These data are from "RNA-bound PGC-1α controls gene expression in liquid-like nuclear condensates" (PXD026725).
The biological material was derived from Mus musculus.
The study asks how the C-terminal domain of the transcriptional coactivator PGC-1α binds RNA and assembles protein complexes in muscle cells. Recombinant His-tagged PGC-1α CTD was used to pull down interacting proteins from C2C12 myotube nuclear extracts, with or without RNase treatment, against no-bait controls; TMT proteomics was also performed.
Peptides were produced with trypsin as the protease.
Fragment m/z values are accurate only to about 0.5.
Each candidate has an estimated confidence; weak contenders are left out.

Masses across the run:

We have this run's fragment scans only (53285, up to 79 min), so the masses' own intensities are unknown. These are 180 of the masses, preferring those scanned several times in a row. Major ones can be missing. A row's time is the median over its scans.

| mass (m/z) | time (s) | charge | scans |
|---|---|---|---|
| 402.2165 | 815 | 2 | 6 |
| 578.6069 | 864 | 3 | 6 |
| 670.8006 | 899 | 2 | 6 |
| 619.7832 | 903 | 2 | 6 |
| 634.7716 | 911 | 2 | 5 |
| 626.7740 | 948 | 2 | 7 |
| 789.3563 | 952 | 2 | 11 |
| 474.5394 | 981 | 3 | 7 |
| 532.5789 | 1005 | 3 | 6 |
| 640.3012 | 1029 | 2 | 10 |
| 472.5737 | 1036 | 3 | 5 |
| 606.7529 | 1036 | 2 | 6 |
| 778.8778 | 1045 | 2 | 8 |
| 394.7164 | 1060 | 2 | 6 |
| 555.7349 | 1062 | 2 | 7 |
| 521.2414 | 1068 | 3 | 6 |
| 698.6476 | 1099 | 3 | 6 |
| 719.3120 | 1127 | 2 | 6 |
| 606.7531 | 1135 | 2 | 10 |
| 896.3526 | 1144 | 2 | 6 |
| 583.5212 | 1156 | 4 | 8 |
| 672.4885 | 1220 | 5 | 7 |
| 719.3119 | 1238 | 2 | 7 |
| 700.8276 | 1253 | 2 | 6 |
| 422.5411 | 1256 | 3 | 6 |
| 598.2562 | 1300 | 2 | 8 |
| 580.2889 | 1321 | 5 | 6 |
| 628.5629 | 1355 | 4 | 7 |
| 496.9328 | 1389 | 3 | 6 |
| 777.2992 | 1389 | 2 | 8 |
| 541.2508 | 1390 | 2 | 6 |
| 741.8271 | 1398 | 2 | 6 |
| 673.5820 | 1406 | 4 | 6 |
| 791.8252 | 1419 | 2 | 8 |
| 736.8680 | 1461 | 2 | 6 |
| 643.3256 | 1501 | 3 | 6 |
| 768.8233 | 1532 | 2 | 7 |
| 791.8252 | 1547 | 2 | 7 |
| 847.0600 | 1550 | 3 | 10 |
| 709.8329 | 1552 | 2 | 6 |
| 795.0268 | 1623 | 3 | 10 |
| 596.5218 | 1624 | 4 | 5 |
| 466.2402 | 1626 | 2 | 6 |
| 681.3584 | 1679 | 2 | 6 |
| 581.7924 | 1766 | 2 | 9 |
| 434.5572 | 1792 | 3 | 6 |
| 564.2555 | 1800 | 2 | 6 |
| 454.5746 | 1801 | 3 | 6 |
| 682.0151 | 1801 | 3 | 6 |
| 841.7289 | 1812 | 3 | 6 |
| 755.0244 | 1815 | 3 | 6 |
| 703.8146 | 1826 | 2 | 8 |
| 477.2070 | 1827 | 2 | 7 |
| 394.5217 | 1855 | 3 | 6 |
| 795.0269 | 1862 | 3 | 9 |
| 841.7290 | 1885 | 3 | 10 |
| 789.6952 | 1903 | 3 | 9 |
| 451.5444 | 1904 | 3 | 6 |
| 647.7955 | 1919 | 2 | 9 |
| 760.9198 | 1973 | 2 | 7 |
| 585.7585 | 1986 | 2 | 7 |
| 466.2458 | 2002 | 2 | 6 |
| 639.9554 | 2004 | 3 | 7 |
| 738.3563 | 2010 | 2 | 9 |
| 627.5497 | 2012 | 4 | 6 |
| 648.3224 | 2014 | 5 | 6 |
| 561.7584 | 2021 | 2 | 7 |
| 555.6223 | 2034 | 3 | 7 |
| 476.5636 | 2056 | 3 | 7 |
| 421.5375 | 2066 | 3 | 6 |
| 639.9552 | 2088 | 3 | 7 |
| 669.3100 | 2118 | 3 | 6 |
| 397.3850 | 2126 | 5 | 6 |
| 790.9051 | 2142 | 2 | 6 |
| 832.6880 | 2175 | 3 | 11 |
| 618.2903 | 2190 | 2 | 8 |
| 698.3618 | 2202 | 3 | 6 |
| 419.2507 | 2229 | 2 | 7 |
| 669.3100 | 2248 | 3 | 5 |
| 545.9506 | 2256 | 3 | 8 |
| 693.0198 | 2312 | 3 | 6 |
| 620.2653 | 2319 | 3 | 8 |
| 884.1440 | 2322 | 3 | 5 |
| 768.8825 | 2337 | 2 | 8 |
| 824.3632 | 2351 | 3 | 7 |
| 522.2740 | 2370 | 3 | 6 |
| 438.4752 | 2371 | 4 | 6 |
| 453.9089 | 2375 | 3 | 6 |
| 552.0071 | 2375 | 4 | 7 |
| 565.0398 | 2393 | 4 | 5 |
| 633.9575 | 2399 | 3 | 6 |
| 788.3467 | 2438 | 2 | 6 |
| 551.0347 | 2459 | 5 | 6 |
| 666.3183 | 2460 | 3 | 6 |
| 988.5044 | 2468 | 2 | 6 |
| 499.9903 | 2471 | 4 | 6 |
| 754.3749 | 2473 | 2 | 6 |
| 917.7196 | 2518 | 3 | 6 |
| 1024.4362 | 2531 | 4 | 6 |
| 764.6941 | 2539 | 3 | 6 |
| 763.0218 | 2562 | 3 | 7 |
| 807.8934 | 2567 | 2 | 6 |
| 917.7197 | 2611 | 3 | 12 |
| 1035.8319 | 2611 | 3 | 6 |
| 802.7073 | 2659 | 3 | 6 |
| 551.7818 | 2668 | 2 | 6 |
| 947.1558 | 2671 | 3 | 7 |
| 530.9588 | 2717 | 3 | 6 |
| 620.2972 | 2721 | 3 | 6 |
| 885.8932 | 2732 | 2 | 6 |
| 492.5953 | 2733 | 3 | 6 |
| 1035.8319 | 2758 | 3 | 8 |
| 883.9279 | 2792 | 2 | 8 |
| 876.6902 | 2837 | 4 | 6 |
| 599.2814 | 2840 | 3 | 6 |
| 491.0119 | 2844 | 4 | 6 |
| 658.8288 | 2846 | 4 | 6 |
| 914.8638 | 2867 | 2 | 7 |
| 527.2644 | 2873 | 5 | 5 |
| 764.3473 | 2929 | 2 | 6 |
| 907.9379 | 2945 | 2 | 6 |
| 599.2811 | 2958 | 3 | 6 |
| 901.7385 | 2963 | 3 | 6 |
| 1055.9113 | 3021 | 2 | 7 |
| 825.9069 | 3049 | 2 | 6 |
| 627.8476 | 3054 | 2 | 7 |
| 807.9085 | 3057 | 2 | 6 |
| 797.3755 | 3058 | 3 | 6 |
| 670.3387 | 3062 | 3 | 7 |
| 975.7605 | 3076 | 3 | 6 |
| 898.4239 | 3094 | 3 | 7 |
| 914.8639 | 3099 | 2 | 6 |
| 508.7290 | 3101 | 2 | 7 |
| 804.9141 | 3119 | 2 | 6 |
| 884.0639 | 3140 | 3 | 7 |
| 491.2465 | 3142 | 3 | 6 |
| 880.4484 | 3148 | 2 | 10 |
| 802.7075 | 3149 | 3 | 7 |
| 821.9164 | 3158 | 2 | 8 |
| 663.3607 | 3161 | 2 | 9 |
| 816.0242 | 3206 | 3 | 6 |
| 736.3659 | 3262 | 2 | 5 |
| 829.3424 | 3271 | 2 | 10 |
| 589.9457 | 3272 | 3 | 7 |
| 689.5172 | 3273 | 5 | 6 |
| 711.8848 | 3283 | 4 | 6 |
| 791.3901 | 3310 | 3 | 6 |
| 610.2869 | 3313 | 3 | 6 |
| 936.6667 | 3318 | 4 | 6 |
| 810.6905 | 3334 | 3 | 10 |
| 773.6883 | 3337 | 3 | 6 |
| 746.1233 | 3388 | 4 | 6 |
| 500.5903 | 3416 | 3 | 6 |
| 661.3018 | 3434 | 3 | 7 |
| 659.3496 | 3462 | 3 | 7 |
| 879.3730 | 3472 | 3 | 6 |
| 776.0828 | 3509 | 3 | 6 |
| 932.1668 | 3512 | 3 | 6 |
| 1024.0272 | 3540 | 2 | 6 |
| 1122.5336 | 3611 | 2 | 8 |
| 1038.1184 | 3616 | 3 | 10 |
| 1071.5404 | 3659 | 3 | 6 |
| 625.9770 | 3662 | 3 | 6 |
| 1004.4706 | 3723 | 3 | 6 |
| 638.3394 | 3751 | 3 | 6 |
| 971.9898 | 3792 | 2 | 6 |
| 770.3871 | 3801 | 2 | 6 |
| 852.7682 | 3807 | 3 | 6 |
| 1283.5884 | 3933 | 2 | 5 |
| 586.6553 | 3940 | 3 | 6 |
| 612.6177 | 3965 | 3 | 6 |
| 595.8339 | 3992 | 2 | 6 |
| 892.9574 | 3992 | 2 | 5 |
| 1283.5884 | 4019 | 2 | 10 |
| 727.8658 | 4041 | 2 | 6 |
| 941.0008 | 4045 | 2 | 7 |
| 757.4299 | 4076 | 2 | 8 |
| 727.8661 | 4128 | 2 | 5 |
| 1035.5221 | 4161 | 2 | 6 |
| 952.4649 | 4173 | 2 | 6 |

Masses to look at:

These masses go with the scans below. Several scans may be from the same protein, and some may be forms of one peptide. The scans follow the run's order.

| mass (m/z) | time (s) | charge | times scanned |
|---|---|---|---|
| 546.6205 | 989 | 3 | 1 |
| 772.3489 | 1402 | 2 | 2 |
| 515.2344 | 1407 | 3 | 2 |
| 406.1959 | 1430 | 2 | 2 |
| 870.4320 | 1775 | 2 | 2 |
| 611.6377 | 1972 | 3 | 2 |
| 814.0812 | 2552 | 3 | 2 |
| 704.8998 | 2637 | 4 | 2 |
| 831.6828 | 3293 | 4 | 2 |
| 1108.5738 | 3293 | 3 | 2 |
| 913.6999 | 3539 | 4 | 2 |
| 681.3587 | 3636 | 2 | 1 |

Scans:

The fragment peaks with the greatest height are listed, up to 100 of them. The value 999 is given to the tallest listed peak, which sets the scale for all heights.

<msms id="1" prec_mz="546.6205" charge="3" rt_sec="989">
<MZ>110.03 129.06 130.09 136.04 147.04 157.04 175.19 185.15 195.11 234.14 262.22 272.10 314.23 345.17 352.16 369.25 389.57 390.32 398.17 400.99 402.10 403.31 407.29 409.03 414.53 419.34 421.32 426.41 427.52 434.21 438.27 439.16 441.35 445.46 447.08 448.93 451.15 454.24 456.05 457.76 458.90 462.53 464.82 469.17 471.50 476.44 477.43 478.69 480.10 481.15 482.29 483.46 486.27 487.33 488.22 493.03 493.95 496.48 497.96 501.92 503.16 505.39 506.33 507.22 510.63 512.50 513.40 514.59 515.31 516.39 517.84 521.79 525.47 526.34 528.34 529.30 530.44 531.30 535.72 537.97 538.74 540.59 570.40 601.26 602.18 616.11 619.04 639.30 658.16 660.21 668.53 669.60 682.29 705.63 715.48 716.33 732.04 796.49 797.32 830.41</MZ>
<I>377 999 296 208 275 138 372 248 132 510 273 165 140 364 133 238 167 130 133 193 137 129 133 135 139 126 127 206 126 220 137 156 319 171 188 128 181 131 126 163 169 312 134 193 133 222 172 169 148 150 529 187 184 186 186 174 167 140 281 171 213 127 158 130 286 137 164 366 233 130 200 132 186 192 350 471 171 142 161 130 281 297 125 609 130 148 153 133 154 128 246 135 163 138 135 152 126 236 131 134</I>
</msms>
Ion assignments:
175.19,y1 +R
272.10,y2 +P
369.25,y3 +P
426.41,y4 +G
668.53,y6 +QN
796.49,y7 +Q
462.53,y8++ +K
486.27,b5
601.26,b6 +D
129.06,a1
602.18,b6 M+1
797.32,y7 M+1
ID: RGSQGDIKQQNGPPR - 99%

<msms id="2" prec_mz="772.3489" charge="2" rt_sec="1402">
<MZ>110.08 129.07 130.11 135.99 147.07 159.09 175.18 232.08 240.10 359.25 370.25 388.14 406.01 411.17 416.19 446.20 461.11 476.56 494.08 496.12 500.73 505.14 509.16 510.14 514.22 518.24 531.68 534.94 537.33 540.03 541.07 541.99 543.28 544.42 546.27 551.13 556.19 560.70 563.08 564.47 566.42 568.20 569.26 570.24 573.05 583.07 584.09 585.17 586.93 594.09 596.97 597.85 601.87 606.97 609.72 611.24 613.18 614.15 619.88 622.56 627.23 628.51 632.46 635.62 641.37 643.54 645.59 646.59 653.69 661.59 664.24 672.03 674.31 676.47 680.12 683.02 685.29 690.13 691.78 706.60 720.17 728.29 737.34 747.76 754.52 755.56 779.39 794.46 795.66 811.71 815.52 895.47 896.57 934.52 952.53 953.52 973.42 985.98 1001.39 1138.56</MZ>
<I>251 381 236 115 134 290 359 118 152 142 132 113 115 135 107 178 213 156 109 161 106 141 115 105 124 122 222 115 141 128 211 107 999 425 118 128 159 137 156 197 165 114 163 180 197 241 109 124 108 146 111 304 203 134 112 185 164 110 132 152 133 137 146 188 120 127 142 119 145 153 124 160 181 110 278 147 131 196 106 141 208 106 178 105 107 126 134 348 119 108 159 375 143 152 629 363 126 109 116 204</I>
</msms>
Ion assignments:
175.18,y1 +R
359.25,y3 +PS
446.20,y4 +S
543.28,y5 +P
737.34,y7 +GH
794.46,y8 +G
895.47,y9 +T
952.53,y10 +G
1138.56,y11 +W
1001.39,b11
934.52,y10-H2O
388.14,b5-H2O
147.07,a2
110.08,immonium H
159.09,immonium W
544.42,y5 M+1
795.66,y8 M+1
896.57,y9 M+1
953.52,y10 M+1
ID: SSSGSWGTGGHPSPSR - 99%

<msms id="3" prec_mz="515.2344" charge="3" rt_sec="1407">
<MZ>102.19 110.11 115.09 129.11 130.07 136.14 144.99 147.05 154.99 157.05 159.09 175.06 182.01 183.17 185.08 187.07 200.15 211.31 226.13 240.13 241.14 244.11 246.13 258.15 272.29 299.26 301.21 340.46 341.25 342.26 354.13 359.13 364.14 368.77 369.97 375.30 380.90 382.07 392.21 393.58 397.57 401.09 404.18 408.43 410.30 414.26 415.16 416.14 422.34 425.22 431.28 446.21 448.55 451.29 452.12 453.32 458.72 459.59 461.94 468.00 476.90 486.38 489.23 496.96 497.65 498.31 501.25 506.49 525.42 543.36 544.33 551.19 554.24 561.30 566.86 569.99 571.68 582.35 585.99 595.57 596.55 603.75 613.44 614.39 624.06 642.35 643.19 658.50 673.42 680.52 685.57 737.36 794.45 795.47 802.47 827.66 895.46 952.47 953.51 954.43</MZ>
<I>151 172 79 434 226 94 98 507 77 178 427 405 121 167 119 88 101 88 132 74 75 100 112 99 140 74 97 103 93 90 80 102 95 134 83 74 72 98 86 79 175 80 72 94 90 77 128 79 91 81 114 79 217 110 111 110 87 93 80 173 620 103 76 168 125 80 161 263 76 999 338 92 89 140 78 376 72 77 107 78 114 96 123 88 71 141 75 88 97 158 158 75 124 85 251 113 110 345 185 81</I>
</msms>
The same neutral mass as scan 2, in a different charge state and at about the same time. Shared peaks include that scan's y3, y4, y5, y7, y8, y9 and y10.
Ion assignments:
359.13,y3 +PSR
446.21,y4 +S
543.36,y5 +P
680.52,y6 +H
737.36,y7 +G
794.45,y8 +G
895.46,y9 +T
448.55,y9++
952.47,y10 +G
476.90,y10++
569.99,y11++ +W
613.44,y12++ +S
404.18,b9++
501.25,b11++ +GH
525.42,y5-H2O
147.05,a2
157.05,b2-H2O or y1-H2O
175.06,y1 or b2
244.11,b3-H2O or y2-H2O
685.57,y14++ or b15++
110.11,immonium H
159.09,immonium W
544.33,y5 M+1
953.51,y10 M+1
ID: SSSGSWGTGGHPSPSR - 99%

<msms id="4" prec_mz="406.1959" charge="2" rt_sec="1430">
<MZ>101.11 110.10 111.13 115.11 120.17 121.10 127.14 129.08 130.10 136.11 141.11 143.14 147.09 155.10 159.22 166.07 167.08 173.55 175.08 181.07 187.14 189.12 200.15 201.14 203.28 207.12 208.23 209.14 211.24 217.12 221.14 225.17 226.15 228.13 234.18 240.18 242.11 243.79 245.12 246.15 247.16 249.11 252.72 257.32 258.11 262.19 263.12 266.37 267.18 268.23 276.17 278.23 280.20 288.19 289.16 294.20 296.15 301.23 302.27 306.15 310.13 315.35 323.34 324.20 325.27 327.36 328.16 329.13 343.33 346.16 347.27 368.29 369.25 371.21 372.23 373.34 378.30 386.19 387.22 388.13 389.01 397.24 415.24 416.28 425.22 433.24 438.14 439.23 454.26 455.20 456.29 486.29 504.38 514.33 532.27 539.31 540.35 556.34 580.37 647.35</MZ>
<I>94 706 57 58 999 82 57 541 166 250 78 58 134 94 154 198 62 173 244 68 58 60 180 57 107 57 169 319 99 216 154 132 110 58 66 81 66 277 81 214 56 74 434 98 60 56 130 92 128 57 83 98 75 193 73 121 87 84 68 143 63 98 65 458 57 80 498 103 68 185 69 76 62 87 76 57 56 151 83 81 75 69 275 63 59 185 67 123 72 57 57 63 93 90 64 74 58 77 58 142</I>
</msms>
Ion assignments:
166.07,y1 +F
280.20,y2 +N
209.14,b2 +HA
346.16,b3 +H
433.24,b4 +S
532.27,b5 +V
328.16,b3-H2O
415.24,b4-H2O
514.33,b5-H2O
181.07,a2
120.17,immonium F
416.28,b4-H2O M+1
ID: HAHSVNF - 40%

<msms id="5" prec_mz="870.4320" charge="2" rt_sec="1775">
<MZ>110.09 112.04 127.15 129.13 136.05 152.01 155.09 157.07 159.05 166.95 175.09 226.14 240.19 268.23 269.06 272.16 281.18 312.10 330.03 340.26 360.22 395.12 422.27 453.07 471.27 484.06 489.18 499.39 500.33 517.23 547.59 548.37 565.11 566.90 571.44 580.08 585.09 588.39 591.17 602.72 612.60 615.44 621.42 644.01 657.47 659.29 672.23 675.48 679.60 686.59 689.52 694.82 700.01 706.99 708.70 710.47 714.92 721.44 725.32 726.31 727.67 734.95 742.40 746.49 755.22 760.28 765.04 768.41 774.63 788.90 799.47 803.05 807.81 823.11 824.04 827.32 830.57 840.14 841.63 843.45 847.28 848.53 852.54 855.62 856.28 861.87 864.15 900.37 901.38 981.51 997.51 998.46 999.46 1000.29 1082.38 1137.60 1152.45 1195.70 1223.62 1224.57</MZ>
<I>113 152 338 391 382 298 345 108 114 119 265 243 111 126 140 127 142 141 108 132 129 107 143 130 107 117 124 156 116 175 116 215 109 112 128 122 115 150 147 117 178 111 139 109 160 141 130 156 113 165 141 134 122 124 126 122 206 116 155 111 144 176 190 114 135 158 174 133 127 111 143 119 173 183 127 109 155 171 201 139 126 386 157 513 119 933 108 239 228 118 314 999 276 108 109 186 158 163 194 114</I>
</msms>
Ion assignments:
175.09,y1 +R
517.23,y5
588.39,y6 +A
659.29,y7 +A
901.38,y9 +NQ
998.46,y10 +P
734.95,y13++ +WQR
272.16,b3 +SPS
742.40,b6 +WQR
1152.45,b10
1223.62,b11 +A
166.95,b2-H2O
725.32,b6-NH3
157.07,a2 or y1-H2O
861.87,parent-H2O++
159.05,immonium W
999.46,y10 M+1
1224.57,b11 M+1
ID: SPSWQRPNQAAPSTGR - 99%

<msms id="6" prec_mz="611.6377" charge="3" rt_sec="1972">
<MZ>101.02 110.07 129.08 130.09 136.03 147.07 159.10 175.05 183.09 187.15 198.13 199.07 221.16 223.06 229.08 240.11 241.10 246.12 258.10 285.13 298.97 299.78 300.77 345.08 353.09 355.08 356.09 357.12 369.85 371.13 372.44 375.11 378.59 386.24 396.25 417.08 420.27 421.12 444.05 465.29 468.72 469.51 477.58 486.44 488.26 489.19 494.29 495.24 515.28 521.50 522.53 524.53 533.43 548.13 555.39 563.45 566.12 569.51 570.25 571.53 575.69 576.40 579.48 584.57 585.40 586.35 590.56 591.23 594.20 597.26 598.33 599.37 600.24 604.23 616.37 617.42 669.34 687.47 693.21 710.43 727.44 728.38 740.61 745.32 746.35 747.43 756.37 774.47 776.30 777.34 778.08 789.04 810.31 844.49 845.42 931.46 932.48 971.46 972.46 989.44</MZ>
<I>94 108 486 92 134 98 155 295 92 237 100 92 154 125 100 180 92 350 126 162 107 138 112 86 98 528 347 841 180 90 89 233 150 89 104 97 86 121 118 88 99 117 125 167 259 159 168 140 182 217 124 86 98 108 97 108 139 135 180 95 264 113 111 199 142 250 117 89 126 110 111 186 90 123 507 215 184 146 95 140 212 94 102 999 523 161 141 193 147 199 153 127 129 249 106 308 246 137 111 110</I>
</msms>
Ion assignments:
175.05,y1 +R
246.12,y2 +A
375.11,y3 +E
488.26,y4 +L
616.37,y5 +Q
745.32,y6 +E
844.49,y7 +V
931.46,y8 +S
129.08,b2 +AG
258.10,b3 +E
386.24,b4 +K
515.28,b5 +E
586.35,b6 +A
989.44,b10
229.08,y2-NH3
357.12,y3-H2O
598.33,y5-H2O
240.11,b3-H2O
669.34,b7-H2O
101.02,a2
617.42,y5 M+1
746.35,y6 M+1
845.42,y7 M+1
ID: AGEKEATSQSVEQLEAR - 99%

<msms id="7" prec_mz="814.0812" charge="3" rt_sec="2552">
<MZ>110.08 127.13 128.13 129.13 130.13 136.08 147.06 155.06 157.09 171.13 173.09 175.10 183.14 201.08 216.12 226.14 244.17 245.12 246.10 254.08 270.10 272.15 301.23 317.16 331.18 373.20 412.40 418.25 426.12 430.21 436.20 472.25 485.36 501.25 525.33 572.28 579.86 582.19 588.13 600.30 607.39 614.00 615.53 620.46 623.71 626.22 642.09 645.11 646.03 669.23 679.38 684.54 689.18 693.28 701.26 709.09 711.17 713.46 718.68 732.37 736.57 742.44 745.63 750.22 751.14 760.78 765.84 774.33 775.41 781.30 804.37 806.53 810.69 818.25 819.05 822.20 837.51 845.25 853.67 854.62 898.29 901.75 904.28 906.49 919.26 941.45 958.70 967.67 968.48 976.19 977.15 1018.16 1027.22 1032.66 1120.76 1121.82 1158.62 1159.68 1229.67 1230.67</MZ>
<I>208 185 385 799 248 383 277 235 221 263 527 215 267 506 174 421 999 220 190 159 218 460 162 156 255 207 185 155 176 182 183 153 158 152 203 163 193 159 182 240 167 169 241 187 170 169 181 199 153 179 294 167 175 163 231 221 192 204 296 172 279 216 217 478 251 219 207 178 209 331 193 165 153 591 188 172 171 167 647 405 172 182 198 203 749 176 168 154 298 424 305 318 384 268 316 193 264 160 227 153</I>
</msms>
Ion assignments:
147.06,y1 +K
244.17,y2 +P
331.18,y3 +S
418.25,y4 +S
1158.62,y11
579.86,y11++
1229.67,y12 +A
615.53,y12++
679.38,y13++ +K
736.57,y14++ +N
818.25,y15++ +Y
853.67,y16++ +A
976.19,y18++ +NM
1120.76,y21++ +STT
781.30,y22+++ +T
201.08,b2 +VT
806.53,b8
129.13,y1-H2O
226.14,y2-H2O
183.14,b2-H2O
270.10,b3-H2O
472.25,b5-H2O
173.09,a2
642.09,b12++ or b18+++
919.26,y17++ or b17++
136.08,immonium Y
1159.68,y11 M+1
1230.67,y12 M+1
ID: VTSTTNMAYNKAPRPFGSVSSPK - 99%

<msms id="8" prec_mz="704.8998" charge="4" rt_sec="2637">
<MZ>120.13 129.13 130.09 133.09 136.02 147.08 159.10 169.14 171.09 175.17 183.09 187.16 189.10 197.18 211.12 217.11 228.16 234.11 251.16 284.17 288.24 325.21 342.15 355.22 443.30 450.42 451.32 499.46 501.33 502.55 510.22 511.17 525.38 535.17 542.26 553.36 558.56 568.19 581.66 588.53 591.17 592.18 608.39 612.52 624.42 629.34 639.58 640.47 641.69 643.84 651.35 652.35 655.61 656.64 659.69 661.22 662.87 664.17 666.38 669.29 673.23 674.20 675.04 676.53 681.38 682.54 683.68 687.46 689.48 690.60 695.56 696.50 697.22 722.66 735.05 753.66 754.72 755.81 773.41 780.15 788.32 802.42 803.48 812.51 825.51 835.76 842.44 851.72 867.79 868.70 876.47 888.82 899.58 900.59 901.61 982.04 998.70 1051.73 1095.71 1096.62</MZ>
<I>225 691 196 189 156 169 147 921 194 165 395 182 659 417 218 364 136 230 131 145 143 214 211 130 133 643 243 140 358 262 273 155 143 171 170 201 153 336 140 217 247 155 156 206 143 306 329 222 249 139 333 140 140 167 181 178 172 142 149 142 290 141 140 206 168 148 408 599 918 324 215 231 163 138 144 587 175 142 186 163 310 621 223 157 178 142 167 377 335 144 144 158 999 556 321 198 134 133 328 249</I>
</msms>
Ion assignments:
147.08,y1 +K
234.11,y2 +S
501.33,y5 +PAV
689.48,y7 +TS
802.42,y8 +I
899.58,y9 +P
450.42,y9++
998.70,y10 +V
1095.71,y11 +P
612.52,y12++ +K
888.82,y17++
867.79,y25+++
217.11,b2 +SE
129.13,y1-H2O
189.10,a2
690.60,y7 M+1
803.48,y8 M+1
900.59,y9 M+1
1096.62,y11 M+1
ID: SEPVSVQKGEPKEVVKPVPITSPAVSK - 99%

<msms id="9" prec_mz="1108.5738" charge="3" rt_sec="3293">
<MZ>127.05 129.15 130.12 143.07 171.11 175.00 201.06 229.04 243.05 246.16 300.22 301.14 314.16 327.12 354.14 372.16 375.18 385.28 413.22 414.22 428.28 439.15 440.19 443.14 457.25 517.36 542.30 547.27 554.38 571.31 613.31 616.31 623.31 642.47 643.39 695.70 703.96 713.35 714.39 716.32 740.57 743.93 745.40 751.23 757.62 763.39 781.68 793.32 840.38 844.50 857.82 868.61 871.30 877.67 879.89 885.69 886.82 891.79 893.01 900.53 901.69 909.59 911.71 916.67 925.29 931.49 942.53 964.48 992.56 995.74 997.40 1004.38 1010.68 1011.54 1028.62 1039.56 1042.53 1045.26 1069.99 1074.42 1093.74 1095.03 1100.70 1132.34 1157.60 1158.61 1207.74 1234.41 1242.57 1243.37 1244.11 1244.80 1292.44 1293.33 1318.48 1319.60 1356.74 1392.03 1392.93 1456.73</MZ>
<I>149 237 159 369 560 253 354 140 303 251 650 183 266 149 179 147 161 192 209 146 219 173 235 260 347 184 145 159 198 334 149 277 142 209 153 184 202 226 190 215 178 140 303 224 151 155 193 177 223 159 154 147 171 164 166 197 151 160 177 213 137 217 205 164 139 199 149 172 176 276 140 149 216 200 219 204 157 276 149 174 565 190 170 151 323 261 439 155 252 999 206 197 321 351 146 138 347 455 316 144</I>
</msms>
Compared with scan 6, this peptide measures about 1490.81 Da heavier. Recurring here: that scan's y1, y2, y3, y5, y6, y7 and y8.
Ion assignments:
175.00,y1 +R
246.16,y2 +A
375.18,y3 +E
616.31,y5 +QL
745.40,y6 +E
844.50,y7 +V
931.49,y8 +S
1157.60,y21++
1242.57,y23++ +AV
1292.44,y24++ +V
1392.03,y26++ +AQ
1456.73,y27++ +E
171.11,b2 +VA
300.22,b3 +E
413.22,b4 +L
542.30,b5 +E
613.31,b6 +A
840.38,b8 +QV
1010.68,b10 +AV
1042.53,y9-NH3
992.56,b10-H2O
143.07,a2
385.28,a4
713.35,a7
ID: VAELEAQVAVEPVRAGEKEATSQSVEQLEAR - 99%

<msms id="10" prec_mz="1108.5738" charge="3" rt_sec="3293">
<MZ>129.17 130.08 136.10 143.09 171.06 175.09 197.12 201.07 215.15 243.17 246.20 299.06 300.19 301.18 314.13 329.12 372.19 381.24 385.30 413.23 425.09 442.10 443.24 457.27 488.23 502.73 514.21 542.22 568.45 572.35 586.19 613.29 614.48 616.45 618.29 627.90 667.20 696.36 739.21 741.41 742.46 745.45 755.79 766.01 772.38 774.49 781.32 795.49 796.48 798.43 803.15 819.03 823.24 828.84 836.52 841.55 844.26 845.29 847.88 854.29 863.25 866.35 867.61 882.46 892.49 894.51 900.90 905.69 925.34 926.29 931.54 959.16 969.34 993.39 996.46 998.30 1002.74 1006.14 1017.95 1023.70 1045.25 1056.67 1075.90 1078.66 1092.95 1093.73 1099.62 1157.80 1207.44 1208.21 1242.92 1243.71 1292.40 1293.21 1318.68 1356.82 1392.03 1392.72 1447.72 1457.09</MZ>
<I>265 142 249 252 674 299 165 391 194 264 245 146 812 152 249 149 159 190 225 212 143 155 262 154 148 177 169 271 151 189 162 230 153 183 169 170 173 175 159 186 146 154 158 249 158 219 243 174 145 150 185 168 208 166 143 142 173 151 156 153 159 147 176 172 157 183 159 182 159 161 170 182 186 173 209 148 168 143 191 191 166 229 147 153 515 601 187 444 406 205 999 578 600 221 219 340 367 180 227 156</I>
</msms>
The same precursor as scan 9 and at about the same time. The peaks in common include scan 9's y2, y5, y6, y8, y21++, y23++, y24++ and y26++.
Ion assignments:
175.09,y1 +R
246.20,y2 +A
488.23,y4 +LE
616.45,y5 +Q
745.45,y6 +E
931.54,y8 +SV
1318.68,y12
1447.72,y13 +E
1092.95,y20++
1157.80,y21++ +E
1207.44,y22++ +V
1242.92,y23++ +A
1292.40,y24++ +V
1392.03,y26++ +AQ
171.06,b2 +VA
300.19,b3 +E
413.23,b4 +L
542.22,b5 +E
613.29,b6 +A
741.41,b7 +Q
143.09,a2
514.21,a5
ID: VAELEAQVAVEPVRAGEKEATSQSVEQLEAR - 99%

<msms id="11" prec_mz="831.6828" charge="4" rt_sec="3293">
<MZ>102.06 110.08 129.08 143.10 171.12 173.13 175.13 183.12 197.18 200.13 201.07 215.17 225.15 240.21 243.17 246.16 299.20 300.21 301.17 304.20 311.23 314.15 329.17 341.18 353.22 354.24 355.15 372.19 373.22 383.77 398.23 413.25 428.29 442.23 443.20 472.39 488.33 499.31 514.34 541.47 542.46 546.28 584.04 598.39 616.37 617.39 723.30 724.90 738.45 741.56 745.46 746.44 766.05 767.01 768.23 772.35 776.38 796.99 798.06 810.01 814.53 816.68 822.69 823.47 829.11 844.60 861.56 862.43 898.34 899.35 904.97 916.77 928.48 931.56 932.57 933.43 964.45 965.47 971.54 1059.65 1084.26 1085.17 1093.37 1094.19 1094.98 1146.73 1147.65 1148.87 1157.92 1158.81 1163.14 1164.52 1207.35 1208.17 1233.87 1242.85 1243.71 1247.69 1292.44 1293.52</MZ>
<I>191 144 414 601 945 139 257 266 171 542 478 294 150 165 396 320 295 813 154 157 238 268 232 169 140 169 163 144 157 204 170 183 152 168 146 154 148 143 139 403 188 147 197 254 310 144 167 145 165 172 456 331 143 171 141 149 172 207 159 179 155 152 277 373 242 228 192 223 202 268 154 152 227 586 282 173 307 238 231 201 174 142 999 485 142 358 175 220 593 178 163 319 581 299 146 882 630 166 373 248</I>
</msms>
The same neutral mass as scan 9, at another charge and at about the same time. The peaks in common include that scan's y1, y2, y5, y6, y8, y21++, y23++ and y24++.
Ion assignments:
175.13,y1 +R
246.16,y2 +A
488.33,y4 +LE
616.37,y5 +Q
745.46,y6 +E
373.22,y6++
931.56,y8 +SV
1059.65,y9 +Q
1146.73,y10 +S
1247.69,y11 +T
1093.37,y20++
1157.92,y21++ +E
1207.35,y22++ +V
1242.85,y23++ +A
1292.44,y24++ +V
171.12,b2 +VA
300.21,b3 +E
413.25,b4 +L
741.56,b7 +EAQ
598.39,y5-H2O
823.47,b8-NH3
143.10,a2
514.34,a5
617.39,y5 M+1
932.57,y8 M+1
1147.65,y10 M+1
ID: VAELEAQVAVEPVRAGEKEATSQSVEQLEAR - 99%

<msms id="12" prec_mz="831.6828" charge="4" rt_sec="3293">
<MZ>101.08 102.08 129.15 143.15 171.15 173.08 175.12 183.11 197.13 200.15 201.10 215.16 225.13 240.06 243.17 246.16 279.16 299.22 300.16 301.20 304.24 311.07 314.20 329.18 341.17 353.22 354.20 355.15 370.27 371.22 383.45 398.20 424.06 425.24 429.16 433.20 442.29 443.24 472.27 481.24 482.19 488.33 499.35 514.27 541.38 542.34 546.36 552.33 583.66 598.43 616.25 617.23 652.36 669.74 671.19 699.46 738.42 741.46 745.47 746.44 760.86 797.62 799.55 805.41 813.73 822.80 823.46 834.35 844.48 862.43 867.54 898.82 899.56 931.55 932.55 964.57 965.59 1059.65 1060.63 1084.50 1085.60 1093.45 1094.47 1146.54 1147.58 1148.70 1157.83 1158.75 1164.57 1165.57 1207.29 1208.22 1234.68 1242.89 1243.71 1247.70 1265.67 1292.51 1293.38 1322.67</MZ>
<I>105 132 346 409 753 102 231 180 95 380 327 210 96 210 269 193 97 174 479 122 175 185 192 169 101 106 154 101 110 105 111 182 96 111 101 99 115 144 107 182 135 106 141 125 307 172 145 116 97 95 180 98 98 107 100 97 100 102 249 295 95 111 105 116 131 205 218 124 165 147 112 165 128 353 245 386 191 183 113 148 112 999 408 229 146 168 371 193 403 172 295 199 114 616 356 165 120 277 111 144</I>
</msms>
Same precursor as scan 11 and at about the same time. Shared peaks include that scan's y8, y9, y10, y11, y20++, y21++, y22++ and y23++.
Ion assignments:
175.12,y1 +R
246.16,y2 +A
488.33,y4 +LE
616.25,y5 +Q
745.47,y6 +E
844.48,y7 +V
931.55,y8 +S
1059.65,y9 +Q
1146.54,y10 +S
1247.70,y11 +T
1093.45,y20++
1157.83,y21++ +E
1207.29,y22++ +V
1242.89,y23++ +A
171.15,b2 +VA
300.16,b3 +E
741.46,b7
746.44,b14++
823.46,b8-NH3
143.15,a2
514.27,a5
932.55,y8 M+1
1060.63,y9 M+1
1147.58,y10 M+1
ID: VAELEAQVAVEPVRAGEKEATSQSVEQLEAR - 99%

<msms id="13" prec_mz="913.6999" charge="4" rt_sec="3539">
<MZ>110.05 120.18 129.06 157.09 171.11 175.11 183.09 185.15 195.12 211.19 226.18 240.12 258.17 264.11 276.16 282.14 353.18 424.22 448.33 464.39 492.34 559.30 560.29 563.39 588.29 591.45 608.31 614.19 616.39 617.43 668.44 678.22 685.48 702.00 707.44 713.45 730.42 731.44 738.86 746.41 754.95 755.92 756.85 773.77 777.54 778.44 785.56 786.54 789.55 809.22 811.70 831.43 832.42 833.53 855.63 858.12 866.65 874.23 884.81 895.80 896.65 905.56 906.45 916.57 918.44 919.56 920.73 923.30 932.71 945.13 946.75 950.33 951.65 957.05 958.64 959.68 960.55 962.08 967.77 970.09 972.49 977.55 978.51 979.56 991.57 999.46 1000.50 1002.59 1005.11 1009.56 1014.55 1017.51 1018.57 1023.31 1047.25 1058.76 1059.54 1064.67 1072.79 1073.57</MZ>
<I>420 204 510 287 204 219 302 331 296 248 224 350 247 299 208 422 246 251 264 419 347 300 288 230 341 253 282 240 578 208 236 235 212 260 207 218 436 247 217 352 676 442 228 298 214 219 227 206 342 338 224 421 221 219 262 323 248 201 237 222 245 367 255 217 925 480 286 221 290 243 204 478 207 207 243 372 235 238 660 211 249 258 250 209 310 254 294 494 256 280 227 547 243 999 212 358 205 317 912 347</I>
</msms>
Ion assignments:
276.16,y2 +EK
559.30,y5 +PGE
616.39,y6 +G
730.42,y7 +N
918.44,y9 +ST
1017.51,y10 +V
258.17,b2 +EK
588.29,b5 +SQD
1023.31,b20++
809.22,b24+++
1000.50,y10-NH3
754.95,b15++ or y15++
831.43,y8 or b8
1072.79,y21++ or b21++
110.05,immonium H
120.18,immonium F
617.43,y6 M+1
731.44,y7 M+1
919.56,y9 M+1
1018.57,y10 M+1
ID: EKSQDGGEFTSTGLALASHQVPPSPLVSTNGPGEEK - 99%

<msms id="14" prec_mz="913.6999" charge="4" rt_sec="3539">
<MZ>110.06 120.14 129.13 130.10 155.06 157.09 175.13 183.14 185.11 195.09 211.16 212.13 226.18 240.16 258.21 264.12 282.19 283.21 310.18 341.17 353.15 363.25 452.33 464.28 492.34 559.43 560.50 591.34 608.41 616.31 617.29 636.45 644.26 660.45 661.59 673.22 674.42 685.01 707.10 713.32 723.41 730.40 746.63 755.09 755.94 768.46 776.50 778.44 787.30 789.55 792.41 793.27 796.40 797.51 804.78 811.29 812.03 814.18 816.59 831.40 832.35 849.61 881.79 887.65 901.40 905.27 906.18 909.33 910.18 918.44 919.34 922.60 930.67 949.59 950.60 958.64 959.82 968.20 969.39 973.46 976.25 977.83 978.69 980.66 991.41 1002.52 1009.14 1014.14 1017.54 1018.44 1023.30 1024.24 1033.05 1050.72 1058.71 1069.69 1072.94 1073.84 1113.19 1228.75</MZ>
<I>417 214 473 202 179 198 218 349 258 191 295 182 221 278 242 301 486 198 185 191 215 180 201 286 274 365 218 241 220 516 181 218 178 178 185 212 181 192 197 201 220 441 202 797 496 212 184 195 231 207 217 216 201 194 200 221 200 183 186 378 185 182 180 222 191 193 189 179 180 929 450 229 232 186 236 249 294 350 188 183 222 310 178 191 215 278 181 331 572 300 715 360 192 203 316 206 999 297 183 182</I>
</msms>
The same precursor as scan 13 and at about the same time. The peaks in common include scan 13's b2, b20++, y5, y6, y7, y9 and y10.
Ion assignments:
559.43,y5
616.31,y6 +G
730.40,y7 +N
918.44,y9 +ST
1017.54,y10 +V
980.66,y19++
258.21,b2 +EK
1023.30,b20++
129.13,y1-H2O
713.32,y7-NH3
901.40,y9-NH3
240.16,b2-H2O
1014.14,b20-H2O++
755.09,b15++ or y15++
831.40,y8 or b8
1072.94,y21++ or b21++
909.33,parent-H2O++++
110.06,immonium H
120.14,immonium F
617.29,y6 M+1
919.34,y9 M+1
1018.44,y10 M+1
ID: EKSQDGGEFTSTGLALASHQVPPSPLVSTNGPGEEK - 90%

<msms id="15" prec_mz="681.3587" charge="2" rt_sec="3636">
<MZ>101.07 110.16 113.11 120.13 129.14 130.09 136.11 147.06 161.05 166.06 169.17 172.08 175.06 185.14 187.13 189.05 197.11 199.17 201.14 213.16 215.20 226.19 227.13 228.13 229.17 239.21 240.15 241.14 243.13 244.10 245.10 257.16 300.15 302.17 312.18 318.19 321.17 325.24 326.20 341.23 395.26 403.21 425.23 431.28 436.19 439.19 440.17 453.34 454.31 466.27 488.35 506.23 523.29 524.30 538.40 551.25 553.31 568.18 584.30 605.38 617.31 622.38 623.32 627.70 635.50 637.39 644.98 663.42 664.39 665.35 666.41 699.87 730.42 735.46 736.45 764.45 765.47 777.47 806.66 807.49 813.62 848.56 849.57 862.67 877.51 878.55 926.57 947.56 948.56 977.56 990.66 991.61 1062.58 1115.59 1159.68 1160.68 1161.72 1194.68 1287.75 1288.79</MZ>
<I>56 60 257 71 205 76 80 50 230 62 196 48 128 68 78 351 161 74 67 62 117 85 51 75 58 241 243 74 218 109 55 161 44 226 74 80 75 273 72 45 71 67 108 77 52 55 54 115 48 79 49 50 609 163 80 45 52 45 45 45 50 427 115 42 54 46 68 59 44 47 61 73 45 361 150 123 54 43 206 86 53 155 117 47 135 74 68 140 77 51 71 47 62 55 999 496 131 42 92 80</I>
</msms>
Ion assignments: no ion series assigned
ID: unknown

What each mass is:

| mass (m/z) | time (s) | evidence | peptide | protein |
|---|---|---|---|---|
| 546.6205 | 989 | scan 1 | RGSQGDIKQQNGPPR | Pdlim5 |
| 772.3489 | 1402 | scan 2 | SSSGSWGTGGHPSPSR | Tcf4 |
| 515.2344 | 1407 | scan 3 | SSSGSWGTGGHPSPSR | Tcf4 |
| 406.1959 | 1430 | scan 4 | HAHSVNF (only a guess) | Pdlim5, if the peptide is right |
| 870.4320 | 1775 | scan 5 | SPSWQRPNQAAPSTGR | Pdlim5 |
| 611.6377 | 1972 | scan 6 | AGEKEATSQSVEQLEAR | Homer3 |
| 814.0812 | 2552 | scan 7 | VTSTTNMAYNKAPRPFGSVSSPK | Pdlim5 |
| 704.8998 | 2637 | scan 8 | SEPVSVQKGEPKEVVKPVPITSPAVSK | Pdlim5 |
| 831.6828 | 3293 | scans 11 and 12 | VAELEAQVAVEPVRAGEKEATSQSVEQLEAR | Homer3 |
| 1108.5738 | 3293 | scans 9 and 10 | VAELEAQVAVEPVRAGEKEATSQSVEQLEAR | Homer3 |
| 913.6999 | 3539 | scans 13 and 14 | EKSQDGGEFTSTGLALASHQVPPSPLVSTNGPGEEK | Homer3 |
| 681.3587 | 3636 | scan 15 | not assigned | - |

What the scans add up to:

- Scans 1, 5, 7 and 8: 4 peptides of PDZ and LIM domain protein 5 (Pdlim5, Q8CI51). These scans cover residues 90-139, 226-240 and 359-374 of its 591 residues. Scan 4 may belong here too.
- Scans 6, 9, 10, 11, 12, 13 and 14: 3 peptides of Homer protein homolog 3 (Homer3, Q99JP6). These scans cover residues 118-153 and 231-261 of its 356 residues.